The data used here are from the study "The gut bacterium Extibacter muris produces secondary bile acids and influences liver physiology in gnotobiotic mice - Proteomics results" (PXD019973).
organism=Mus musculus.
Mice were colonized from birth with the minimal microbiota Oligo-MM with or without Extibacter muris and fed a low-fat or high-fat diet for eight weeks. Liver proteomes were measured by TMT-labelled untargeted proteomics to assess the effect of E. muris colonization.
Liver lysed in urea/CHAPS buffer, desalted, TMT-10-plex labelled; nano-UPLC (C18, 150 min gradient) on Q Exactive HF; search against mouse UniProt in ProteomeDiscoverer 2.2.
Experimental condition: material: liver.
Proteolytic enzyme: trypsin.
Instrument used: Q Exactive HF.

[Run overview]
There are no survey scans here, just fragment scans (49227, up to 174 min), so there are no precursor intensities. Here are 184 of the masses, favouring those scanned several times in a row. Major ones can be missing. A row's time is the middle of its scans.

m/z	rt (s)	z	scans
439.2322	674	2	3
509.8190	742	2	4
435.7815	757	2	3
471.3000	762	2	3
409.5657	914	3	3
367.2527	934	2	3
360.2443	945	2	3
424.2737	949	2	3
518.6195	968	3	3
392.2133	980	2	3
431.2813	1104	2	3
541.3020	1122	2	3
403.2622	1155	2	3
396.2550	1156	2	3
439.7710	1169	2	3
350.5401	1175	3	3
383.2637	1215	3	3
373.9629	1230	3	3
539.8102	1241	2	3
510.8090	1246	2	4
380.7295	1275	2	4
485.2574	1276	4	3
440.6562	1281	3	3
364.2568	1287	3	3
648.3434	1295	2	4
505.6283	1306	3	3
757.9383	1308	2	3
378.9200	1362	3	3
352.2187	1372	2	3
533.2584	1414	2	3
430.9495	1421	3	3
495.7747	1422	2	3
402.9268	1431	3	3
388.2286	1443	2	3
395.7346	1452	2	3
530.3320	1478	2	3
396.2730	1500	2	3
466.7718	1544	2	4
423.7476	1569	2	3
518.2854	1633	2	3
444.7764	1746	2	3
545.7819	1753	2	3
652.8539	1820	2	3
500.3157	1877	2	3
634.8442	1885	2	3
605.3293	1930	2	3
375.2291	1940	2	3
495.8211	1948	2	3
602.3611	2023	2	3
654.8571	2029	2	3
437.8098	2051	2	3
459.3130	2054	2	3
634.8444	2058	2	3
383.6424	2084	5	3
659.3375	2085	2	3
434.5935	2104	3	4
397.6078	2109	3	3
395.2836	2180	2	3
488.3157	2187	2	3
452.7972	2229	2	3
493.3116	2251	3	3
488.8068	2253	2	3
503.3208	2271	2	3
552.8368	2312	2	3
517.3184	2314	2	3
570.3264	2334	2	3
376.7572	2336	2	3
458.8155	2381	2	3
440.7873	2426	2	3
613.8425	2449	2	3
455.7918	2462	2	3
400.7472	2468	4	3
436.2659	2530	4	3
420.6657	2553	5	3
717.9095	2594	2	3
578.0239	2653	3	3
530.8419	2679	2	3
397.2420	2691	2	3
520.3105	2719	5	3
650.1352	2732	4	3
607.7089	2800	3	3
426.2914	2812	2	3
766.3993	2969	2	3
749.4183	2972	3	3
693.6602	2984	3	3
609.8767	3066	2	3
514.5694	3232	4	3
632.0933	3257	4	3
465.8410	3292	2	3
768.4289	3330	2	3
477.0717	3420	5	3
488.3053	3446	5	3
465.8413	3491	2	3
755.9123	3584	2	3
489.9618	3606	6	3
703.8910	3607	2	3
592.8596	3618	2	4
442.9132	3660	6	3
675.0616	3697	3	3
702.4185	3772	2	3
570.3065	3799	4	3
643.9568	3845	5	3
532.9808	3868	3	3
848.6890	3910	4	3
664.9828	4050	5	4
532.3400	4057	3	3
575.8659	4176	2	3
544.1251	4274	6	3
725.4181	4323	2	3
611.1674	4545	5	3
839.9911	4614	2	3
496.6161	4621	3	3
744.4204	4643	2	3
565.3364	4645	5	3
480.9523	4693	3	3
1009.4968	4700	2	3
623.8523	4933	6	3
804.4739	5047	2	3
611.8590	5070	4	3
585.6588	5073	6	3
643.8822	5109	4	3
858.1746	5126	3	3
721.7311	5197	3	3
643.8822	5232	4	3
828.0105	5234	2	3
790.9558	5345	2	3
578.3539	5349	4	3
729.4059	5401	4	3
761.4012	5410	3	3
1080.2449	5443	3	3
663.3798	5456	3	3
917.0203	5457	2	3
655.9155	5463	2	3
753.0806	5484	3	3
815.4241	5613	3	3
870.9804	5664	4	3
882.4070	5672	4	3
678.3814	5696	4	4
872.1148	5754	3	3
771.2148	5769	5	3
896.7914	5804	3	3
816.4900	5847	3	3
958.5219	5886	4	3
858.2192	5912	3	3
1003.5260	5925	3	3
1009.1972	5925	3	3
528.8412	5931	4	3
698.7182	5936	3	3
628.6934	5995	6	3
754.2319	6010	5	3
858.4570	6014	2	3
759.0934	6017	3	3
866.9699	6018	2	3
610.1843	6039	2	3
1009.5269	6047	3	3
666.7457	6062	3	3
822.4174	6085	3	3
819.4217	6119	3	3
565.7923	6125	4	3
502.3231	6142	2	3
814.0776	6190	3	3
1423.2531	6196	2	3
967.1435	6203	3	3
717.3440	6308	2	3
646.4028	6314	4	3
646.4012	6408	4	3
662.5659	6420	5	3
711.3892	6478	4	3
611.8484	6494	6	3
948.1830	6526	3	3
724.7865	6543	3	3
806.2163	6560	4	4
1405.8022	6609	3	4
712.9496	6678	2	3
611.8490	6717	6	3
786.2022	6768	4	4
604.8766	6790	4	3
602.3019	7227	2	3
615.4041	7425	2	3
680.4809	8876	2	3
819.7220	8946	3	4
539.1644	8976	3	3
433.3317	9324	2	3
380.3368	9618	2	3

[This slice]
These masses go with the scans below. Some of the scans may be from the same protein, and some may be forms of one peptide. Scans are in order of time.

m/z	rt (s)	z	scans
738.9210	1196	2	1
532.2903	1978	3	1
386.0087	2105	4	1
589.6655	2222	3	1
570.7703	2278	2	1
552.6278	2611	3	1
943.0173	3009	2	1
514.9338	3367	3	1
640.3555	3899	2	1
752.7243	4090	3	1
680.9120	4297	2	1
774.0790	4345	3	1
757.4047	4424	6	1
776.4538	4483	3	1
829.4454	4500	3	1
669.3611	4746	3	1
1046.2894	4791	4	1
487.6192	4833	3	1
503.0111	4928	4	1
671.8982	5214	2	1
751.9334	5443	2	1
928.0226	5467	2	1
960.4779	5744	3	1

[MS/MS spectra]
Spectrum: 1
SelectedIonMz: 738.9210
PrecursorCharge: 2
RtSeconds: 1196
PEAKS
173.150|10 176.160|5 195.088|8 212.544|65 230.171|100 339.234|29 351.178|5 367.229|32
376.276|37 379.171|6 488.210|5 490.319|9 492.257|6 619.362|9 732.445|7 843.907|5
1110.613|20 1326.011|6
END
Best candidate: [TMT6plex]-HPSGHLENK[TMT6plex]
Match confidence: confident, 99%
Other candidates: -
Protein: Alpha-aminoadipic semialdehyde synthase, mitochondrial (Aass, Q99K67)
Matched peaks: [(230.171, "cleaved tag"), (339.234, "a1+"), (367.229, "b1+"), (376.276, "y1+"), (379.171, "int PSGH"), (490.319, "y2+"), (492.257, "int PSGHL"), (619.362, "y3+"), (732.445, "y4+"), (1110.613, "y8+")]

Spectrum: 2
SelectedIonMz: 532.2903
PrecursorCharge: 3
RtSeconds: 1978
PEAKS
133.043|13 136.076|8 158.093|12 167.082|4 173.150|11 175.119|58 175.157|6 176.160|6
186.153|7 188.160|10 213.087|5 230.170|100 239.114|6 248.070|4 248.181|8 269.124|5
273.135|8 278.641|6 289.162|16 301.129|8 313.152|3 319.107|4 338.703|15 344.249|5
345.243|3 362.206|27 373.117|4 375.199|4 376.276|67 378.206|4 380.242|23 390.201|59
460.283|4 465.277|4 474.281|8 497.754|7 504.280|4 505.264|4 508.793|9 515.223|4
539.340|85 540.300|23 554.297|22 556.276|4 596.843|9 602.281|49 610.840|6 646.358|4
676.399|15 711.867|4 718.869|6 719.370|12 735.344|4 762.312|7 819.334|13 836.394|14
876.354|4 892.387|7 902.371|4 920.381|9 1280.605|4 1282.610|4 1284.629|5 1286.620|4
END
Best candidate: [TMT6plex]-GK[TMT6plex]DTSC[Carbamidomethyl]LAER
Match confidence: confident, 99%
Other candidates: -
Protein: Protein canopy homolog 3 (Cnpy3, Q9DAU1)
Matched peaks: [(133.043, "imm(C(cam))"), (158.093, "y1-NH3+"), (175.119, "y1+"), (230.170, "cleaved tag"), (375.199, "y3+"), (380.242, "b3++"), (465.277, "b5-H2O++"), (474.281, "b5++"), (554.297, "b6++"), (610.840, "b7++"), (646.358, "b8++"), (735.344, "y6+"), (836.394, "y7+")]

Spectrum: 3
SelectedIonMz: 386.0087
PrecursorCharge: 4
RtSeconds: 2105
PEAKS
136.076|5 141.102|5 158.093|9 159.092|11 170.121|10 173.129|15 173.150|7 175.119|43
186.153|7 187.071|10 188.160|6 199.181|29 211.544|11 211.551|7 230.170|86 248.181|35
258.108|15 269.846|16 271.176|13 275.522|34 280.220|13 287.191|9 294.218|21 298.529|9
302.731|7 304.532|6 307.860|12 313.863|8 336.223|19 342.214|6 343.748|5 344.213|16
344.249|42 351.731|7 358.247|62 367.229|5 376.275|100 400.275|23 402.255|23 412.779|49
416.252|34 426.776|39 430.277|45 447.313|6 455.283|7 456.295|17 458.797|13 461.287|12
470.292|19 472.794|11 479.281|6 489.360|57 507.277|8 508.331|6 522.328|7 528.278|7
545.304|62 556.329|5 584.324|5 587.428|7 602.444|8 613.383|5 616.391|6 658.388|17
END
Best candidate: [TMT6plex]-K[TMT6plex]QHSLLK[TMT6plex]
Match confidence: confident, 99%
Other candidates: -
Protein: Small ribosomal subunit protein uS19 (Rps15, P62843)
Matched peaks: [(230.170, "cleaved tag"), (294.218, "b1++"), (313.863, "b4+++"), (358.247, "b2++"), (376.275, "y1+"), (426.776, "b3++"), (461.287, "b4-H2O++"), (470.292, "b4++"), (489.360, "y2+"), (587.428, "b1+"), (602.444, "y3+")]

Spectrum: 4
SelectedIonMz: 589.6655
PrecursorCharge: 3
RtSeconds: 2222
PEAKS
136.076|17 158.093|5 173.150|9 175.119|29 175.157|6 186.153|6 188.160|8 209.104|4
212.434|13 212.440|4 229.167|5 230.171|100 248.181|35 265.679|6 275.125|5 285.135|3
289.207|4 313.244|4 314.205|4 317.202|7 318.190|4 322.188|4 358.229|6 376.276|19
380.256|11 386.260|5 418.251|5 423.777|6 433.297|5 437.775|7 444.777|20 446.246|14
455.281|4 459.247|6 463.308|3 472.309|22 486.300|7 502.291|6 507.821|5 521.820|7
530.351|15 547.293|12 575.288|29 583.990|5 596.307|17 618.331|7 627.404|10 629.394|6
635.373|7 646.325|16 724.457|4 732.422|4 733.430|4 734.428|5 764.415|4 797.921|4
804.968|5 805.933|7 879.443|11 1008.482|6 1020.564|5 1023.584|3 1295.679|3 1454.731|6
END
Best candidate: NK[TMT6plex]YEDEINK[TMT6plex]R
Match confidence: confident, 99%
Other candidates: -
Protein: Keratin, type II cytoskeletal 8 (Krt8, P11679) (or a close relative)
Matched peaks: [(136.076, "imm(Y)"), (158.093, "y1-NH3+"), (175.119, "y1+"), (230.171, "cleaved tag"), (318.190, "b3++"), (380.256, "y4++"), (444.777, "y5++"), (455.281, "b2-NH3+"), (472.309, "b2+"), (502.291, "y6++"), (583.990, "precursor-NH3+++"), (629.394, "y3-NH3+"), (635.373, "b3+"), (764.415, "b4+"), (879.443, "b5+"), (1008.482, "b6+"), (1295.679, "y8+")]

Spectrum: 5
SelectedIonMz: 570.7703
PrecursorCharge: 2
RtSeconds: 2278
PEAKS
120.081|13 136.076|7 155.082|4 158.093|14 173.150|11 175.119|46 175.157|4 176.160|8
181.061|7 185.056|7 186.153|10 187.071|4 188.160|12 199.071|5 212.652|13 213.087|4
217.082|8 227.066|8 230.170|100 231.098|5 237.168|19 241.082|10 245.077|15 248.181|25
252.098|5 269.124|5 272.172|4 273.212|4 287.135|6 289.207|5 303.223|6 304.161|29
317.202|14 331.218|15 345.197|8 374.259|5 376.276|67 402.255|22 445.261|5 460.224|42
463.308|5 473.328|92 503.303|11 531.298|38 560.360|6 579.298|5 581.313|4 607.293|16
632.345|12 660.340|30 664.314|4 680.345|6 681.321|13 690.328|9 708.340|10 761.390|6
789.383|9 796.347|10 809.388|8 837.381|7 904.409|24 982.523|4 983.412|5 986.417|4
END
Best candidate: [TMT6plex]-DDFTEER
Match confidence: confident, 99%
Other candidates: -
Protein: Succinate dehydrogenase [ubiquinone] iron-sulfur subunit, mitochondrial (Sdhb, Q9CQA3)
Matched peaks: [(120.081, "imm(F)"), (158.093, "y1-NH3+"), (175.119, "y1+"), (230.170, "cleaved tag"), (287.135, "y2-NH3+"), (304.161, "y2+"), (317.202, "a1+"), (345.197, "b1+"), (460.224, "b2+"), (579.298, "a3+"), (607.293, "b3+"), (680.345, "a4+"), (681.321, "y5+"), (690.328, "b4-H2O+"), (708.340, "b4+"), (796.347, "y6+"), (809.388, "a5+"), (837.381, "b5+")]

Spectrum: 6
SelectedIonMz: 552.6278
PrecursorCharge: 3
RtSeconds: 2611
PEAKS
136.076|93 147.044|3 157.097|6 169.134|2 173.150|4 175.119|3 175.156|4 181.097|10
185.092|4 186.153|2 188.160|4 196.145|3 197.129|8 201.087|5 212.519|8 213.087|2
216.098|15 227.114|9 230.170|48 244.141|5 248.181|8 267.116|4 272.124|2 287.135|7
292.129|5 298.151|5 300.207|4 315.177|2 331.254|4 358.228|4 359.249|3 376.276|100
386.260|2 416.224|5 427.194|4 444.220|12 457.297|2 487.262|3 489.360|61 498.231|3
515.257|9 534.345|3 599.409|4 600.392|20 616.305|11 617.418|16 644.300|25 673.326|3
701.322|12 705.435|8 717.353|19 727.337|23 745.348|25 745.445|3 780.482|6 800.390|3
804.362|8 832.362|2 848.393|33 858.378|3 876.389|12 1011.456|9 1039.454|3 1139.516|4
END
Best candidate: SRAEAETMYQIK[TMT6plex]
Match confidence: confident, 99%
Other candidates: -
Protein: Keratin, type II cytoskeletal 8 (Krt8, P11679) (or a close relative)
Matched peaks: [(136.076, "imm(Y)"), (201.087, "int AE"), (227.114, "b2-NH3+"), (230.170, "cleaved tag"), (244.141, "b2+"), (272.124, "int AEA"), (292.129, "int YQ"), (298.151, "b3-NH3+"), (315.177, "b3+"), (359.249, "y1-NH3+"), (376.276, "y1+"), (416.224, "a4+"), (427.194, "b4-NH3+"), (444.220, "b4+"), (487.262, "a5+"), (489.360, "y2+"), (498.231, "b5-NH3+"), (515.257, "b5+"), (599.409, "y3-H2O+"), (600.392, "y3-NH3+"), (616.305, "a6+"), (617.418, "y3+"), (644.300, "b6+"), (717.353, "a7+"), (727.337, "b7-H2O+"), (745.348, "b7+"), (780.482, "y4+"), (848.393, "a8+"), (858.378, "b8-H2O+"), (876.389, "b8+"), (1011.456, "a9+"), (1039.454, "b9+")]

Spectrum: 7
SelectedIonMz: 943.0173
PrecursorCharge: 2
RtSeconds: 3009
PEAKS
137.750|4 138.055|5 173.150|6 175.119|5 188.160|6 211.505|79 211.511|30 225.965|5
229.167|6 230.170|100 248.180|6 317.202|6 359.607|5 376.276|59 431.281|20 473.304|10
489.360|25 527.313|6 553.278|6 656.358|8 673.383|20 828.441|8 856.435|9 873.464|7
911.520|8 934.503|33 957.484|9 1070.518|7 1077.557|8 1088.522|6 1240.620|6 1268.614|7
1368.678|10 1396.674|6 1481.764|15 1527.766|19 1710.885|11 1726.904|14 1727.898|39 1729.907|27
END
Compared with scan 6, this peptide measures about 229.16 Da heavier. Shared peaks include that scan's y1+ and y2+. Shifted by that mass: scan 6's b2+ to 473.304, b4+ to 673.383, b6+ to 873.464, b9+ to 1268.614.
Best candidate: [TMT6plex]-SRAEAETMYQIK[TMT6plex]
Match confidence: confident, 99%
Other candidates: -
Protein: Keratin, type II cytoskeletal 8 (Krt8, P11679) (or a close relative)
Matched peaks: [(230.170, "cleaved tag"), (317.202, "b1+"), (376.276, "y1+"), (473.304, "b2+"), (489.360, "y2+"), (527.313, "b3-NH3+"), (553.278, "b8++"), (656.358, "b4-NH3+"), (673.383, "b4+"), (856.435, "b6-NH3+"), (873.464, "b6+"), (911.520, "y5+"), (934.503, "precursor-NH3++"), (957.484, "b7-NH3+"), (1088.522, "b8-NH3+"), (1240.620, "a9+"), (1268.614, "b9+"), (1368.678, "a10+"), (1396.674, "b10+")]

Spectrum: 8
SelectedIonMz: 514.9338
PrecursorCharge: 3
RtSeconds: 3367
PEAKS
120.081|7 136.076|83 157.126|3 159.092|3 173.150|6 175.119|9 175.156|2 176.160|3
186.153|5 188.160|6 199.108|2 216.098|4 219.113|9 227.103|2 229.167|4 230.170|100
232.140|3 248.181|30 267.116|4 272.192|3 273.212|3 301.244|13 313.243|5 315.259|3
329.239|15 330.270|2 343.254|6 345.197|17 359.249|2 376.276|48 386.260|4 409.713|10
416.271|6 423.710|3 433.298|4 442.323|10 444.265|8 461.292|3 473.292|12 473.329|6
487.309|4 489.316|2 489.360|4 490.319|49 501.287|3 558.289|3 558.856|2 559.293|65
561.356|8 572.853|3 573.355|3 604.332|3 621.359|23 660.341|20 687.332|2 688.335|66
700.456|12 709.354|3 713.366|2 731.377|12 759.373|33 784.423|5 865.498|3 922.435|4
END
Best candidate: [TMT6plex]-DVDEAYMNK[TMT6plex]
Match confidence: confident, 99%
Other candidates: -
Protein: Keratin, type II cytoskeletal 8 (Krt8, P11679) (or a close relative)
Matched peaks: [(136.076, "imm(Y)"), (230.170, "cleaved tag"), (345.197, "b1+"), (359.249, "y1-NH3+"), (376.276, "y1+"), (416.271, "a2+"), (444.265, "b2+"), (473.292, "y2-NH3+"), (490.319, "y2+"), (559.293, "b3+"), (604.332, "y3-NH3+"), (621.359, "y3+"), (660.341, "a4+"), (688.335, "b4+"), (731.377, "a5+"), (759.373, "b5+"), (784.423, "y4+"), (922.435, "b6+")]

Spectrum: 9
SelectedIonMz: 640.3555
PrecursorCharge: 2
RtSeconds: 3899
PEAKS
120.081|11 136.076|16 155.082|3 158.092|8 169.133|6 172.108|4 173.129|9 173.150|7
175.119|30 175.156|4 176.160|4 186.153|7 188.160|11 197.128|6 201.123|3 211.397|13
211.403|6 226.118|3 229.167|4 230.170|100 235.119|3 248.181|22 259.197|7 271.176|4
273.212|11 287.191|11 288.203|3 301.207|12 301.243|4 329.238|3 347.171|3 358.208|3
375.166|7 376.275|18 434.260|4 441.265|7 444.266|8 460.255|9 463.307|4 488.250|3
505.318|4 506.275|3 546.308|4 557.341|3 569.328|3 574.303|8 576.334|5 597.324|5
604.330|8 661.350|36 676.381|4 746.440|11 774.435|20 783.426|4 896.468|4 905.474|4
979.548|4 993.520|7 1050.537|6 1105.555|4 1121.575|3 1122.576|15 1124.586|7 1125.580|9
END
Best candidate: [TMT6plex]-GPGYGIMSIR
Match confidence: confident, 99%
Other candidates: -
Protein: a variant or close relative of 2-oxoisovalerate dehydrogenase subunit alpha, mitochondrial (Bckdha, P50136)
Matched peaks: [(136.076, "imm(Y)"), (158.092, "y1-NH3+"), (175.119, "y1+"), (230.170, "cleaved tag"), (259.197, "a1+"), (271.176, "y2-NH3+"), (287.191, "b1+"), (288.203, "y2+"), (358.208, "y3-NH3+"), (375.166, "int PGYG"), (441.265, "b3+"), (488.250, "int PGYGI"), (506.275, "y4+"), (576.334, "a4+"), (604.330, "b4+"), (661.350, "b5+"), (676.381, "y6+"), (746.440, "a6+"), (774.435, "b6+"), (896.468, "y8+"), (905.474, "b7+"), (993.520, "y9+")]

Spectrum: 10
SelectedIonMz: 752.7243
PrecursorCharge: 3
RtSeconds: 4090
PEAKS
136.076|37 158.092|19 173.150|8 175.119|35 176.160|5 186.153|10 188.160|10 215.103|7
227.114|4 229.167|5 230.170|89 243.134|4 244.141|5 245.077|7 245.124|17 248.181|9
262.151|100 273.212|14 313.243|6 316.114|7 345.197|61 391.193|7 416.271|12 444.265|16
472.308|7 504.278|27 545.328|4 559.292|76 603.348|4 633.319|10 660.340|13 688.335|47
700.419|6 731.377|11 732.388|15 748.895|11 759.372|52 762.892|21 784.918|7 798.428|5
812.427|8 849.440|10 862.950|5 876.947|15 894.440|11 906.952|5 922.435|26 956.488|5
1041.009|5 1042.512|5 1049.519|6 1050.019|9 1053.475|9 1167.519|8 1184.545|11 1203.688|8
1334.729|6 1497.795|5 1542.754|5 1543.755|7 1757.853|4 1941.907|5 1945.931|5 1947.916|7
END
Relative to scan 8, this peptide measures about 713.37 Da heavier. Recurring here: that scan's b1+, b2+, b3+, b4+, b5+ and b6+. Moved by the same mass: that scan's y2+ to 1203.688 (y8+ here), y3+ to 1334.729 (y9+ here), y4+ to 1497.795 (y10+ here).
Best candidate: [TMT6plex]-DVDEAYMNK[TMT6plex]VELESR
Match confidence: confident, 99%
Other candidates: -
Protein: Keratin, type II cytoskeletal 8 (Krt8, P11679) (or a close relative)
Matched peaks: [(136.076, "imm(Y)"), (158.092, "y1-NH3+"), (175.119, "y1+"), (215.103, "int VD"), (230.170, "cleaved tag"), (243.134, "int EL"), (244.141, "y2-H2O+"), (245.077, "int DE"), (245.124, "y2-NH3+"), (262.151, "y2+"), (316.114, "int DEA"), (345.197, "b1+"), (391.193, "y3+"), (416.271, "a2+"), (444.265, "b2+"), (472.308, "int NK[TMT6plex]"), (504.278, "y4+"), (545.328, "y7++"), (559.292, "b3+"), (603.348, "int MNK[TMT6plex]"), (633.319, "y5+"), (660.340, "a4+"), (688.335, "b4+"), (700.419, "int NK[TMT6plex]VE"), (731.377, "a5+"), (732.388, "y6+"), (759.372, "b5+"), (762.892, "b9++"), (784.918, "y11++"), (812.427, "b10++"), (849.440, "y12++"), (876.947, "b11++"), (894.440, "a6+"), (906.952, "y13++"), (922.435, "b6+"), (956.488, "y14++"), (1053.475, "b7+"), (1167.519, "b8+"), (1203.688, "y8+"), (1334.729, "y9+"), (1497.795, "y10+")]

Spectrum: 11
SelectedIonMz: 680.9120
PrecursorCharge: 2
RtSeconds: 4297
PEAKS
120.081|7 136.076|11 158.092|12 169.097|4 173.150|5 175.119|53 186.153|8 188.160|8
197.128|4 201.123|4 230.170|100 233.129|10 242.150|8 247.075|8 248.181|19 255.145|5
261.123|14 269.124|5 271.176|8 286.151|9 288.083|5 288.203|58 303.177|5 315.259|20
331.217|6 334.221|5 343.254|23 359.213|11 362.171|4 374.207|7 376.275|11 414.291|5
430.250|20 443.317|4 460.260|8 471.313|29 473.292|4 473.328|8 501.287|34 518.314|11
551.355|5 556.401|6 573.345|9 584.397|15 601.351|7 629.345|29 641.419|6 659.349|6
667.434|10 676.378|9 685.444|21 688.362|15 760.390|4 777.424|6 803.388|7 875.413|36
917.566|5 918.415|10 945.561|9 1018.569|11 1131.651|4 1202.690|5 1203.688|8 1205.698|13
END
Best candidate: [TMT6plex]-LQLTPYIQR
Match confidence: confident, 99%
Other candidates: -
Protein: Apolipoprotein A-IV (Apoa4, P06728)
Matched peaks: [(136.076, "imm(Y)"), (158.092, "y1-NH3+"), (175.119, "y1+"), (230.170, "cleaved tag"), (286.151, "y2-NH3+"), (303.177, "y2+"), (315.259, "a1+"), (343.254, "b1+"), (362.171, "int TPY"), (374.207, "int PYI"), (443.317, "a2+"), (471.313, "b2+"), (556.401, "a3+"), (584.397, "b3+"), (659.349, "y5-NH3+"), (667.434, "b4-H2O+"), (676.378, "y5+"), (685.444, "b4+"), (777.424, "y6+"), (917.566, "a6+"), (945.561, "b6+"), (1018.569, "y8+")]

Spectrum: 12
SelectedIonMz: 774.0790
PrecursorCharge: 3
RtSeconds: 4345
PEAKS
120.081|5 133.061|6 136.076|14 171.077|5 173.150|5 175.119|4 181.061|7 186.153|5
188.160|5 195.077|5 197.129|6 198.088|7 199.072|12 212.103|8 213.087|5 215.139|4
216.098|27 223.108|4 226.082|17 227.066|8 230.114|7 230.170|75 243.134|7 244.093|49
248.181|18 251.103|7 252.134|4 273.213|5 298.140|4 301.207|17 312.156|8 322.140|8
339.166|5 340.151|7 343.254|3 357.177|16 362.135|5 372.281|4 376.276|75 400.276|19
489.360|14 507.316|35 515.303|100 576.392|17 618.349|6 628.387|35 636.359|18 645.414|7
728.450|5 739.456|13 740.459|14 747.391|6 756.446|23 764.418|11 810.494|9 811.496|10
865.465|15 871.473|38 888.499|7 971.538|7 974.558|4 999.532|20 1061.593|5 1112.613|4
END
Best candidate: [TMT6plex]-AVDLQDQINTQTQEMK[TMT6plex]
Match confidence: confident, 99%
Other candidates: -
Protein: Apolipoprotein A-IV (Apoa4, P06728)
Matched peaks: [(198.088, "int NT-H2O"), (212.103, "int TQ-H2O"), (216.098, "int NT"), (230.114, "int TQ"), (230.170, "cleaved tag"), (244.093, "int QD"), (273.213, "a1+"), (301.207, "b1+"), (357.177, "int DLQ"), (372.281, "a2+"), (376.276, "y1+"), (400.276, "b2+"), (507.316, "y2+"), (515.303, "b3+"), (618.349, "y3-H2O+"), (628.387, "b4+"), (636.359, "y3+"), (728.450, "a5+"), (747.391, "y4-NH3+"), (756.446, "b5+"), (764.418, "y4+"), (865.465, "y5+"), (871.473, "b6+"), (971.538, "a7+"), (999.532, "b7+"), (1112.613, "b8+")]

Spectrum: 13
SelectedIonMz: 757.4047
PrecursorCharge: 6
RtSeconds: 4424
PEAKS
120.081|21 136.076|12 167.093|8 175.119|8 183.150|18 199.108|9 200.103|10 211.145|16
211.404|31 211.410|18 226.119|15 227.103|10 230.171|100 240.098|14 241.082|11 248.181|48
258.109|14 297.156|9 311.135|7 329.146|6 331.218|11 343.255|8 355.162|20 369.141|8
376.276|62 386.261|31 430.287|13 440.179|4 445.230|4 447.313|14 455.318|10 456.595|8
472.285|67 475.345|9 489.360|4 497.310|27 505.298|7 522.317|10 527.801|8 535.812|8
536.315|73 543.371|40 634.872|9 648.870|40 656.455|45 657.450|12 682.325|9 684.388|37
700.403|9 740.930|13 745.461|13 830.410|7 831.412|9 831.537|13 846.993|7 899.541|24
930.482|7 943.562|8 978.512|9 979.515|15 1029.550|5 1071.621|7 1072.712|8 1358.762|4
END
Best candidate: [TMT6plex]-K[TMT6plex]GSPDQPQALPLPEQAQEQAQEQAQEQVQPK[TMT6plex]PLES
Match confidence: possible, 60%
Other candidates: -
Protein: Apolipoprotein A-IV (Apoa4, P06728), if the peptide is right
Matched peaks: [(230.171, "cleaved tag"), (297.156, "int PQA"), (311.135, "int EQA-H2O"), (329.146, "int EQA"), (355.162, "int PEQ"), (445.230, "y4+"), (472.285, "b5++"), (505.298, "y7-H2O++"), (527.801, "b6-NH3++"), (536.315, "b6++"), (648.870, "b8++"), (684.388, "b9++"), (740.930, "b10++"), (899.541, "y6+"), (943.562, "b5+"), (1071.621, "b6+")]

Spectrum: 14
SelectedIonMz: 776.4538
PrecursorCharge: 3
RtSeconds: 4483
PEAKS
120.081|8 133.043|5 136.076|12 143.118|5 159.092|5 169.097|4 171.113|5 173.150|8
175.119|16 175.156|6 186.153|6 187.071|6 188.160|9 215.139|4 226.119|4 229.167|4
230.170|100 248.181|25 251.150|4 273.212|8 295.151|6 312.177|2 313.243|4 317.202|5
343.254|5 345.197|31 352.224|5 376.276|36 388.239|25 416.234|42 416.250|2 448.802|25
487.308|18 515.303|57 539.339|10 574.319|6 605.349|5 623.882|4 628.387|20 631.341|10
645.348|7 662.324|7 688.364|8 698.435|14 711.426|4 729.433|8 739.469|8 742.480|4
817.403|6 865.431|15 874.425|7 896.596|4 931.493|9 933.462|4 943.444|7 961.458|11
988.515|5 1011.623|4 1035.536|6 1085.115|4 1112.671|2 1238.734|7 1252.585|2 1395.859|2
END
Best candidate: [TMT6plex]-DAVITSN[Deamidated]GLLTDK[TMT6plex]YK[TMT6plex] with an M+1 precursor
Match confidence: probable, 90%
Other candidates: -
Protein: Alpha-aminoadipic semialdehyde synthase, mitochondrial (Aass, Q99K67)
Matched peaks: [(136.076, "imm(Y)"), (143.118, "int AV-CO"), (171.113, "int AV"), (215.139, "int IT"), (230.170, "cleaved tag"), (317.202, "a1+"), (345.197, "b1+"), (376.276, "y1+"), (388.239, "a2+"), (416.234, "b2+"), (448.802, "y3++"), (487.308, "a3+"), (515.303, "b3+"), (539.339, "y2+"), (628.387, "b4+"), (698.435, "y8++"), (711.426, "b5-H2O+"), (729.433, "b5+"), (896.596, "y3+"), (931.493, "b7+"), (988.515, "b8+"), (1011.623, "y4+"), (1112.671, "y5+"), (1395.859, "y8+")]

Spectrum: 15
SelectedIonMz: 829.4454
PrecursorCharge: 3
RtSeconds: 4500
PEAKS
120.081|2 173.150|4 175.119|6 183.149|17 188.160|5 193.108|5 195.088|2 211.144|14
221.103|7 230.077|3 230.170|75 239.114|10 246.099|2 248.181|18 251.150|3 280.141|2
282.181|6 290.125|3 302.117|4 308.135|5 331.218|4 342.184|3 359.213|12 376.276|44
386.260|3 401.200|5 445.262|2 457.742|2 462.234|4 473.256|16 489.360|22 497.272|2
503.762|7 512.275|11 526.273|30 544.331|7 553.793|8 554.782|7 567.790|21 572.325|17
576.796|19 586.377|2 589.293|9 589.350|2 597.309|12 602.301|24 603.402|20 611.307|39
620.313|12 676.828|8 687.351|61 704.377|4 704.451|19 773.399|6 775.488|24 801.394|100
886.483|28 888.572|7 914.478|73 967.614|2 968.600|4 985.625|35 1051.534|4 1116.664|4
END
Best candidate: [TMT6plex]-ENVDNLHTSMMPLATNLK[TMT6plex]
Match confidence: confident, 99%
Other candidates: -
Protein: Apolipoprotein A-IV (Apoa4, P06728)
Matched peaks: [(183.149, "int PL-CO"), (211.144, "int PL"), (221.103, "int HT-H2O"), (230.077, "int DN"), (230.170, "cleaved tag"), (239.114, "int HT"), (251.150, "int LH"), (282.181, "int PLA"), (331.218, "a1+"), (342.184, "int MPL"), (359.213, "b1+"), (376.276, "y1+"), (445.262, "a2+"), (473.256, "b2+"), (489.360, "y2+"), (497.272, "int PLATN"), (526.273, "b7++"), (544.331, "a3+"), (567.790, "b8-H2O++"), (572.325, "b3+"), (576.796, "b8++"), (586.377, "y3-NH3+"), (603.402, "y3+"), (611.307, "b9-H2O++"), (620.313, "b9++"), (676.828, "b10-H2O++"), (687.351, "b4+"), (704.451, "y4+"), (773.399, "a5+"), (775.488, "y5+"), (801.394, "b5+"), (886.483, "a6+"), (888.572, "y6+"), (914.478, "b6+"), (967.614, "y7-H2O+"), (968.600, "y7-NH3+"), (985.625, "y7+"), (1051.534, "b7+"), (1116.664, "y8+")]

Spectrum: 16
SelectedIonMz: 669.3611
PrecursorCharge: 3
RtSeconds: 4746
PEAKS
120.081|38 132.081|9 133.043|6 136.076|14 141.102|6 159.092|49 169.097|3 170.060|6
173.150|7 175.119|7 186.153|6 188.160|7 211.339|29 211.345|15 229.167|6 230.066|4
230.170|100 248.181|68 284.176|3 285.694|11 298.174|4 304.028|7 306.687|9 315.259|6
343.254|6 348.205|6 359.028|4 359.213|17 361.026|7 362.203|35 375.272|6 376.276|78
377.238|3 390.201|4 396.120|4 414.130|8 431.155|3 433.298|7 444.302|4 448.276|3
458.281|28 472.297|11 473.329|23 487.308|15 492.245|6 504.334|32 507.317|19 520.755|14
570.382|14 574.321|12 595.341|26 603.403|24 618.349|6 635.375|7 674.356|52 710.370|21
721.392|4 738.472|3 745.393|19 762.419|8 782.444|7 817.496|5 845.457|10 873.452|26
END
Best candidate: [TMT6plex]-LN[Deamidated]HQMEGLAFQMK[TMT6plex]
Match confidence: confident, 99%
Other candidates: -
Protein: Apolipoprotein A-IV (Apoa4, P06728)
Matched peaks: [(120.081, "imm(F)"), (230.170, "cleaved tag"), (298.174, "b3++"), (315.259, "a1+"), (343.254, "b1+"), (362.203, "b4++"), (376.276, "y1+"), (458.281, "b2+"), (492.245, "b6++"), (507.317, "y2+"), (520.755, "b7++"), (595.341, "b3+"), (618.349, "y3-NH3+"), (635.375, "y3+"), (782.444, "y4+")]

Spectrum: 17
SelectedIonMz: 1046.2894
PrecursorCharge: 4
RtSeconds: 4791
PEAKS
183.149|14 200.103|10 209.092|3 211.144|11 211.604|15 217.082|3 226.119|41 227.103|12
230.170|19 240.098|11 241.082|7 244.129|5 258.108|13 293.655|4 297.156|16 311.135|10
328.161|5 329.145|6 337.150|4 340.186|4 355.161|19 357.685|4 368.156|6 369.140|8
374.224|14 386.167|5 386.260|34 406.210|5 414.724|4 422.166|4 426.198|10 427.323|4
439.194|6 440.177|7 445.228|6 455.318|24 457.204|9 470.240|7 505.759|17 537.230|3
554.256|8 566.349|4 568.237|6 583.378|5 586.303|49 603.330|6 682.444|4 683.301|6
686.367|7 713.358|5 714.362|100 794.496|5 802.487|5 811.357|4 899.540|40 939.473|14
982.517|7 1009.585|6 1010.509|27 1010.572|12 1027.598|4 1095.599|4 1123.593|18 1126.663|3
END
Best candidate: [TMT6plex]-GSPDQPQALPLPEQAQEQAQEQAQEQVQPK[TMT6plex]PLES
Match confidence: probable, 90%
Other candidates: -
Protein: Apolipoprotein A-IV (Apoa4, P06728)
Matched peaks: [(217.082, "y2-H2O+"), (230.170, "cleaved tag"), (297.156, "int PQA"), (311.135, "int EQA-H2O"), (328.161, "int QAQ"), (329.145, "int EQA"), (337.150, "int PEQ-H2O"), (340.186, "int LPE"), (355.161, "int PEQ"), (368.156, "int QEQ-H2O"), (374.224, "b2+"), (386.167, "int QEQ"), (426.198, "int PEQA"), (445.228, "y4+"), (457.204, "int EQAQ"), (554.256, "int PEQAQ"), (583.378, "int QPK[TMT6plex]"), (586.303, "b4+"), (682.444, "int VQPK[TMT6plex]"), (683.301, "int PEQAQE"), (686.367, "a5+"), (714.362, "b5+"), (794.496, "int PK[TMT6plex]PLE"), (802.487, "y5+"), (899.540, "y6+"), (939.473, "b7+"), (982.517, "a8+"), (1009.585, "y7-H2O+"), (1010.509, "b8+"), (1010.572, "y7-NH3+"), (1027.598, "y7+"), (1095.599, "a9+"), (1123.593, "b9+"), (1126.663, "y8+")]

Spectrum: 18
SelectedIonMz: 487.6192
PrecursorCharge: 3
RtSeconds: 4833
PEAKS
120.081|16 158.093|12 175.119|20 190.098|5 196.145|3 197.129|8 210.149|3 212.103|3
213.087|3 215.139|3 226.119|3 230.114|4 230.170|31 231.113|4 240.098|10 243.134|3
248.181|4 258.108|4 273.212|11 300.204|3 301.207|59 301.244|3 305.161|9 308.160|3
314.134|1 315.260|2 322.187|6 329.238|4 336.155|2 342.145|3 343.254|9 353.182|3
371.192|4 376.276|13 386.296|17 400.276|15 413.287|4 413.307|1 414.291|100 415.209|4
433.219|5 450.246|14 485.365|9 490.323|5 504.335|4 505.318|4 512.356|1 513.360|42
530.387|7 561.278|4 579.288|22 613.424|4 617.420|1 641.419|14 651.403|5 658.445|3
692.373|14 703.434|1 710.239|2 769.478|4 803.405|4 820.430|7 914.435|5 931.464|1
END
Best candidate: [TMT6plex]-ALVQQLEQFR
Match confidence: confident, 99%
Other candidates: -
Protein: Apolipoprotein A-IV (Apoa4, P06728)
Matched peaks: [(120.081, "imm(F)"), (158.093, "y1-NH3+"), (175.119, "y1+"), (215.139, "int LE-CO"), (230.114, "int EQ-CO"), (230.170, "cleaved tag"), (240.098, "int EQ-H2O"), (243.134, "int LE"), (258.108, "int EQ"), (273.212, "a1+"), (301.207, "b1+"), (305.161, "y2-NH3+"), (322.187, "y2+"), (353.182, "int QLE-H2O"), (371.192, "int QLE"), (386.296, "a2+"), (414.291, "b2+"), (433.219, "y3-NH3+"), (450.246, "y3+"), (485.365, "a3+"), (513.360, "b3+"), (561.278, "y4-H2O+"), (579.288, "y4+"), (613.424, "a4+"), (641.419, "b4+"), (692.373, "y5+"), (769.478, "b5+"), (803.405, "y6-NH3+"), (820.430, "y6+"), (931.464, "y7-NH3+")]

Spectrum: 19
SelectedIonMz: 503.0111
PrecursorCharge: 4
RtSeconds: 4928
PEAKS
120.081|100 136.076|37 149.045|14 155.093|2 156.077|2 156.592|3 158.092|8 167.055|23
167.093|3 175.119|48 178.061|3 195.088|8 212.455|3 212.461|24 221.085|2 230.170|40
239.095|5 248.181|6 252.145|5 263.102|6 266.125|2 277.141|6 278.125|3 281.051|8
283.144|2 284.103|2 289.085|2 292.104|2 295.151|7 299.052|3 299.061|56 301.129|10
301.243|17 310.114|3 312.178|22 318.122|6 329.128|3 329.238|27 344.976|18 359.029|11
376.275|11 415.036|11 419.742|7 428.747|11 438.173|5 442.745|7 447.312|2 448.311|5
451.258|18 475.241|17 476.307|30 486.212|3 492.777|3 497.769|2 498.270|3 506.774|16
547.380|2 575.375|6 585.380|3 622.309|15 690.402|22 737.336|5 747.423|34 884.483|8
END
Best candidate: [TMT6plex]-VFVDGHQLFDFYHR
Match confidence: confident, 99%
Other candidates: -
Protein: Galectin-related protein (Lgalsl, Q8VED9)
Matched peaks: [(120.081, "imm(F)"), (136.076, "imm(Y)"), (156.592, "y2++"), (158.092, "y1-NH3+"), (167.093, "int GH-CO"), (175.119, "y1+"), (195.088, "int GH"), (230.170, "cleaved tag"), (263.102, "int FD"), (266.125, "int HQ"), (295.151, "y2-NH3+"), (301.129, "int YH"), (301.243, "a1+"), (310.114, "int DGH"), (312.178, "y2+"), (329.238, "b1+"), (438.173, "int DGHQ"), (442.745, "b6++"), (448.311, "a2+"), (475.241, "y3+"), (476.307, "b2+"), (497.769, "b7-H2O++"), (506.774, "b7++"), (547.380, "a3+"), (575.375, "b3+"), (622.309, "y4+"), (690.402, "b4+"), (737.336, "y5+"), (747.423, "b5+"), (884.483, "b6+")]

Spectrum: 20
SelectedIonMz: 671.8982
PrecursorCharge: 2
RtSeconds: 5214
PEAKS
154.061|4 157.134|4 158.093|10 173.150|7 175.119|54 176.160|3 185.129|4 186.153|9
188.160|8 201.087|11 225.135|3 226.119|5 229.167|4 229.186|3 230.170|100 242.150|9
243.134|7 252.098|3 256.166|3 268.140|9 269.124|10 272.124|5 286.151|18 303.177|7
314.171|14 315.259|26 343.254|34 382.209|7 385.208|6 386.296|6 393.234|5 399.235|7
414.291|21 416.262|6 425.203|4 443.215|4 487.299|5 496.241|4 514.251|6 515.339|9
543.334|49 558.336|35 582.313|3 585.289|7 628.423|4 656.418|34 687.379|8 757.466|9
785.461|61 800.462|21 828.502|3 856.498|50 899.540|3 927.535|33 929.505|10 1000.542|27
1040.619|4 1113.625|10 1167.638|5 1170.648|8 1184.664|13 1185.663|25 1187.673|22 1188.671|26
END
Best candidate: [TMT6plex]-LAELEAALQR
Match confidence: confident, 99%
Other candidates: -
Protein: Keratin, type II cytoskeletal 8 (Krt8, P11679) (or a close relative)
Matched peaks: [(157.134, "int AL-CO"), (158.093, "y1-NH3+"), (175.119, "y1+"), (185.129, "int AL"), (201.087, "int AE"), (230.170, "cleaved tag"), (242.150, "int LQ"), (243.134, "int EL"), (256.166, "int AAL"), (272.124, "int EAA"), (286.151, "y2-NH3+"), (303.177, "y2+"), (314.171, "int AEL"), (315.259, "a1+"), (343.254, "b1+"), (385.208, "int LEAA"), (386.296, "a2+"), (399.235, "y3-NH3+"), (414.291, "b2+"), (416.262, "y3+"), (443.215, "int AELE"), (487.299, "y4+"), (515.339, "a3+"), (543.334, "b3+"), (558.336, "y5+"), (628.423, "a4+"), (656.418, "b4+"), (687.379, "y6+"), (757.466, "a5+"), (785.461, "b5+"), (800.462, "y7+"), (828.502, "a6+"), (856.498, "b6+"), (899.540, "a7+"), (927.535, "b7+"), (929.505, "y8+"), (1000.542, "y9+"), (1040.619, "b8+")]

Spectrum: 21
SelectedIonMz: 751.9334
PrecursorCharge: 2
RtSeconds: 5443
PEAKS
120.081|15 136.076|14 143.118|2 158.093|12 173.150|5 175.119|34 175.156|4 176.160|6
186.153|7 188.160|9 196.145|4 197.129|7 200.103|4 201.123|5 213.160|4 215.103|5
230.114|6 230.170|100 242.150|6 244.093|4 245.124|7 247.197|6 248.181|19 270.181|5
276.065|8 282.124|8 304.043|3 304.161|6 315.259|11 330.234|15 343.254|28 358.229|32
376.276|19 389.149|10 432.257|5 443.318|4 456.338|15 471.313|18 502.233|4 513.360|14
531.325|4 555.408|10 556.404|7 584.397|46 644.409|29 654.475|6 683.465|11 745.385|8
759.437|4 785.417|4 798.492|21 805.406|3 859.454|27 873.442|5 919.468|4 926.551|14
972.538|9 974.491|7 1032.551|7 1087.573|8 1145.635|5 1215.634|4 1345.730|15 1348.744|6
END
Best candidate: [TMT6plex]-QLLC[Carbamidomethyl]DLVGISR
Match confidence: confident, 99%
Other candidates: -
Protein: Alpha-aminoadipic semialdehyde synthase, mitochondrial (Aass, Q99K67)
Matched peaks: [(158.093, "y1-NH3+"), (175.119, "y1+"), (230.170, "cleaved tag"), (245.124, "y2-NH3+"), (270.181, "int LVG"), (330.234, "a1+"), (358.229, "b1+"), (389.149, "int LC[Carbamidomethyl]D"), (432.257, "y4+"), (443.318, "a2+"), (471.313, "b2+"), (502.233, "int LLC[Carbamidomethyl]D"), (531.325, "y5+"), (556.404, "a3+"), (584.397, "b3+"), (644.409, "y6+"), (759.437, "y7+"), (859.454, "b5+"), (919.468, "y8+"), (972.538, "b6+"), (1032.551, "y9+"), (1145.635, "y10+")]
Apparently also in the isolation window: [TMT6plex]-IIGAVDQIQLTQAQLEER, 3+, precursor 752.09. Ions: y2+ 304.161, b2+ 456.338, b3+ 513.360, b5+ 683.465, y6+ 745.385, b6+ 798.492, y7+ 873.442, b7+ 926.551, y8+ 974.491, y9+ 1087.573, y10+ 1215.634

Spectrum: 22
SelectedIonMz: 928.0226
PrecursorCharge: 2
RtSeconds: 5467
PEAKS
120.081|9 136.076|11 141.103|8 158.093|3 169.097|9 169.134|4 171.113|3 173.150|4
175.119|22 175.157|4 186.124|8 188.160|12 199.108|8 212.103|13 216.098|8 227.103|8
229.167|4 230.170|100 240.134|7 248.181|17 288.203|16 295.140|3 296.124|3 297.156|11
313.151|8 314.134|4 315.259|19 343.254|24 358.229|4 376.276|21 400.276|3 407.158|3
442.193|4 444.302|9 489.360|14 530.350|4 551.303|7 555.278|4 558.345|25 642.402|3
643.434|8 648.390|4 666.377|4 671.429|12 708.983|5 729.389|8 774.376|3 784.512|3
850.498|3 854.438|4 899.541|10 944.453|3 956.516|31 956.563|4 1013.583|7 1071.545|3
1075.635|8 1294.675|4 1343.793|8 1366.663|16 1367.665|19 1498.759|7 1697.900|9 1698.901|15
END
Best candidate: [TMT6plex]-LTNILDGGIPNTELR
Match confidence: probable, 90%
Other candidates: -
Protein: Peroxisomal acyl-coenzyme A oxidase 2 (Acox2, Q9QXD1)
Matched peaks: [(158.093, "y1-NH3+"), (175.119, "y1+"), (230.170, "cleaved tag"), (288.203, "y2+"), (295.140, "int PNT-H2O"), (313.151, "int PNT"), (315.259, "a1+"), (343.254, "b1+"), (442.193, "int PNTE"), (444.302, "b2+"), (530.350, "a3+"), (555.278, "int PNTEL"), (558.345, "b3+"), (643.434, "a4+"), (671.429, "b4+"), (729.389, "y6+"), (784.512, "b5+"), (899.541, "b6+"), (956.516, "y9+"), (956.563, "b7+"), (1013.583, "b8+"), (1071.545, "y10+")]

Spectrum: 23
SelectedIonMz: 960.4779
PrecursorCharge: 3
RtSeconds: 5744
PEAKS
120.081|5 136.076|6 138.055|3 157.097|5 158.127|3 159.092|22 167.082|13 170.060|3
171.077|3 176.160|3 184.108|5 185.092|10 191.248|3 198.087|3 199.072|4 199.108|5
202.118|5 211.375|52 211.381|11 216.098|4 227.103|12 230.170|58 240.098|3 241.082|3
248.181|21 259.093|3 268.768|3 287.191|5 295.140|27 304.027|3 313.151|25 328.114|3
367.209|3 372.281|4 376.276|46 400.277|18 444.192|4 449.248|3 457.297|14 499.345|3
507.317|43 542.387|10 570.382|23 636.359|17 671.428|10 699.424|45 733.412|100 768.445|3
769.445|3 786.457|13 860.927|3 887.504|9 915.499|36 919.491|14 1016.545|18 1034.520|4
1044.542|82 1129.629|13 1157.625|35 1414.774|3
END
Best candidate: [TMT6plex]-GLGLESEELPSQMSSADWPEMK[TMT6plex]
Match confidence: confident, 99%
Other candidates: -
Protein: Alpha-methylacyl-CoA racemase (Amacr, O09174)
Matched peaks: [(157.097, "int PS-CO"), (159.092, "imm(W)"), (167.082, "int PS-H2O"), (185.092, "int PS"), (198.087, "int SQ-H2O"), (199.108, "int PE-CO"), (216.098, "int SQ"), (227.103, "int PE"), (230.170, "cleaved tag"), (241.082, "int EE-H2O"), (259.093, "int EE"), (287.191, "b1+"), (295.140, "int PSQ-H2O"), (313.151, "int PSQ"), (367.209, "y4++"), (372.281, "a2+"), (376.276, "y1+"), (400.277, "b2+"), (444.192, "int PSQM"), (457.297, "b3+"), (507.317, "y2+"), (542.387, "a4+"), (570.382, "b4+"), (636.359, "y3+"), (671.428, "a5+"), (699.424, "b5+"), (733.412, "y4+"), (768.445, "b6-H2O+"), (786.457, "b6+"), (887.504, "a7+"), (915.499, "b7+"), (919.491, "y5+"), (1016.545, "a8+"), (1034.520, "y6+"), (1044.542, "b8+"), (1129.629, "a9+"), (1157.625, "b9+")]

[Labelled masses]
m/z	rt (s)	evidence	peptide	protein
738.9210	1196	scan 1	[TMT6plex]-HPSGHLENK[TMT6plex]	Aass
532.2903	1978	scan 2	[TMT6plex]-GK[TMT6plex]DTSC[Carbamidomethyl]LAER	Cnpy3
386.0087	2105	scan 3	[TMT6plex]-K[TMT6plex]QHSLLK[TMT6plex]	Rps15
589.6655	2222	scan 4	NK[TMT6plex]YEDEINK[TMT6plex]R	Krt8 (or a close relative)
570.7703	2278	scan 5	[TMT6plex]-DDFTEER	Sdhb
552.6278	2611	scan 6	SRAEAETMYQIK[TMT6plex]	Krt8 (or a close relative)
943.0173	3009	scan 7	[TMT6plex]-SRAEAETMYQIK[TMT6plex]	Krt8 (or a close relative)
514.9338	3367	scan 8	[TMT6plex]-DVDEAYMNK[TMT6plex]	Krt8 (or a close relative)
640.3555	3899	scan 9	[TMT6plex]-GPGYGIMSIR	a variant or close relative of Bckdha
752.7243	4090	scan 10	[TMT6plex]-DVDEAYMNK[TMT6plex]VELESR	Krt8 (or a close relative)
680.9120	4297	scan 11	[TMT6plex]-LQLTPYIQR	Apoa4
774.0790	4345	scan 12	[TMT6plex]-AVDLQDQINTQTQEMK[TMT6plex]	Apoa4
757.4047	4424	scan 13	[TMT6plex]-K[TMT6plex]GSPDQPQALPLPEQAQEQAQEQAQEQVQPK[TMT6plex]PLES (uncertain)	Apoa4, if the peptide is right
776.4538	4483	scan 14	[TMT6plex]-DAVITSN[Deamidated]GLLTDK[TMT6plex]YK[TMT6plex] with an M+1 precursor	Aass
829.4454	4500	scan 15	[TMT6plex]-ENVDNLHTSMMPLATNLK[TMT6plex]	Apoa4
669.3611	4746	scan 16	[TMT6plex]-LN[Deamidated]HQMEGLAFQMK[TMT6plex]	Apoa4
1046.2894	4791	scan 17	[TMT6plex]-GSPDQPQALPLPEQAQEQAQEQAQEQVQPK[TMT6plex]PLES	Apoa4
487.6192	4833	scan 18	[TMT6plex]-ALVQQLEQFR	Apoa4
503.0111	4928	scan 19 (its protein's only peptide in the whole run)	[TMT6plex]-VFVDGHQLFDFYHR	Lgalsl (rests on one peptide)
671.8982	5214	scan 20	[TMT6plex]-LAELEAALQR	Krt8 (or a close relative)
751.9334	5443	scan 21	[TMT6plex]-QLLC[Carbamidomethyl]DLVGISR	Aass
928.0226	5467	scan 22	[TMT6plex]-LTNILDGGIPNTELR	Acox2
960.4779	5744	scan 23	[TMT6plex]-GLGLESEELPSQMSSADWPEMK[TMT6plex]	Amacr

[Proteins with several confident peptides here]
- Scans 1, 14 and 21: 3 peptides of Alpha-aminoadipic semialdehyde synthase, mitochondrial (Aass, Q99K67). These scans cover residues 446-460, 762-772 and 846-854 of its 926 residues.
- Scans 4, 6, 7, 8, 10 and 20: 5 peptides of Keratin, type II cytoskeletal 8 (Krt8, P11679). These scans cover residues 183-192, 205-219, 280-291 and 359-368 of its 490 residues. 1 of the peptides could also come from a close relative.
- Scans 11, 12, 15, 16, 17 and 18: 6 peptides of Apolipoprotein A-IV (Apoa4, P06728). These scans cover residues 139-163, 170-187, 234-246, 317-326 and 362-395 of its 395 residues. Scan 13 may belong here too.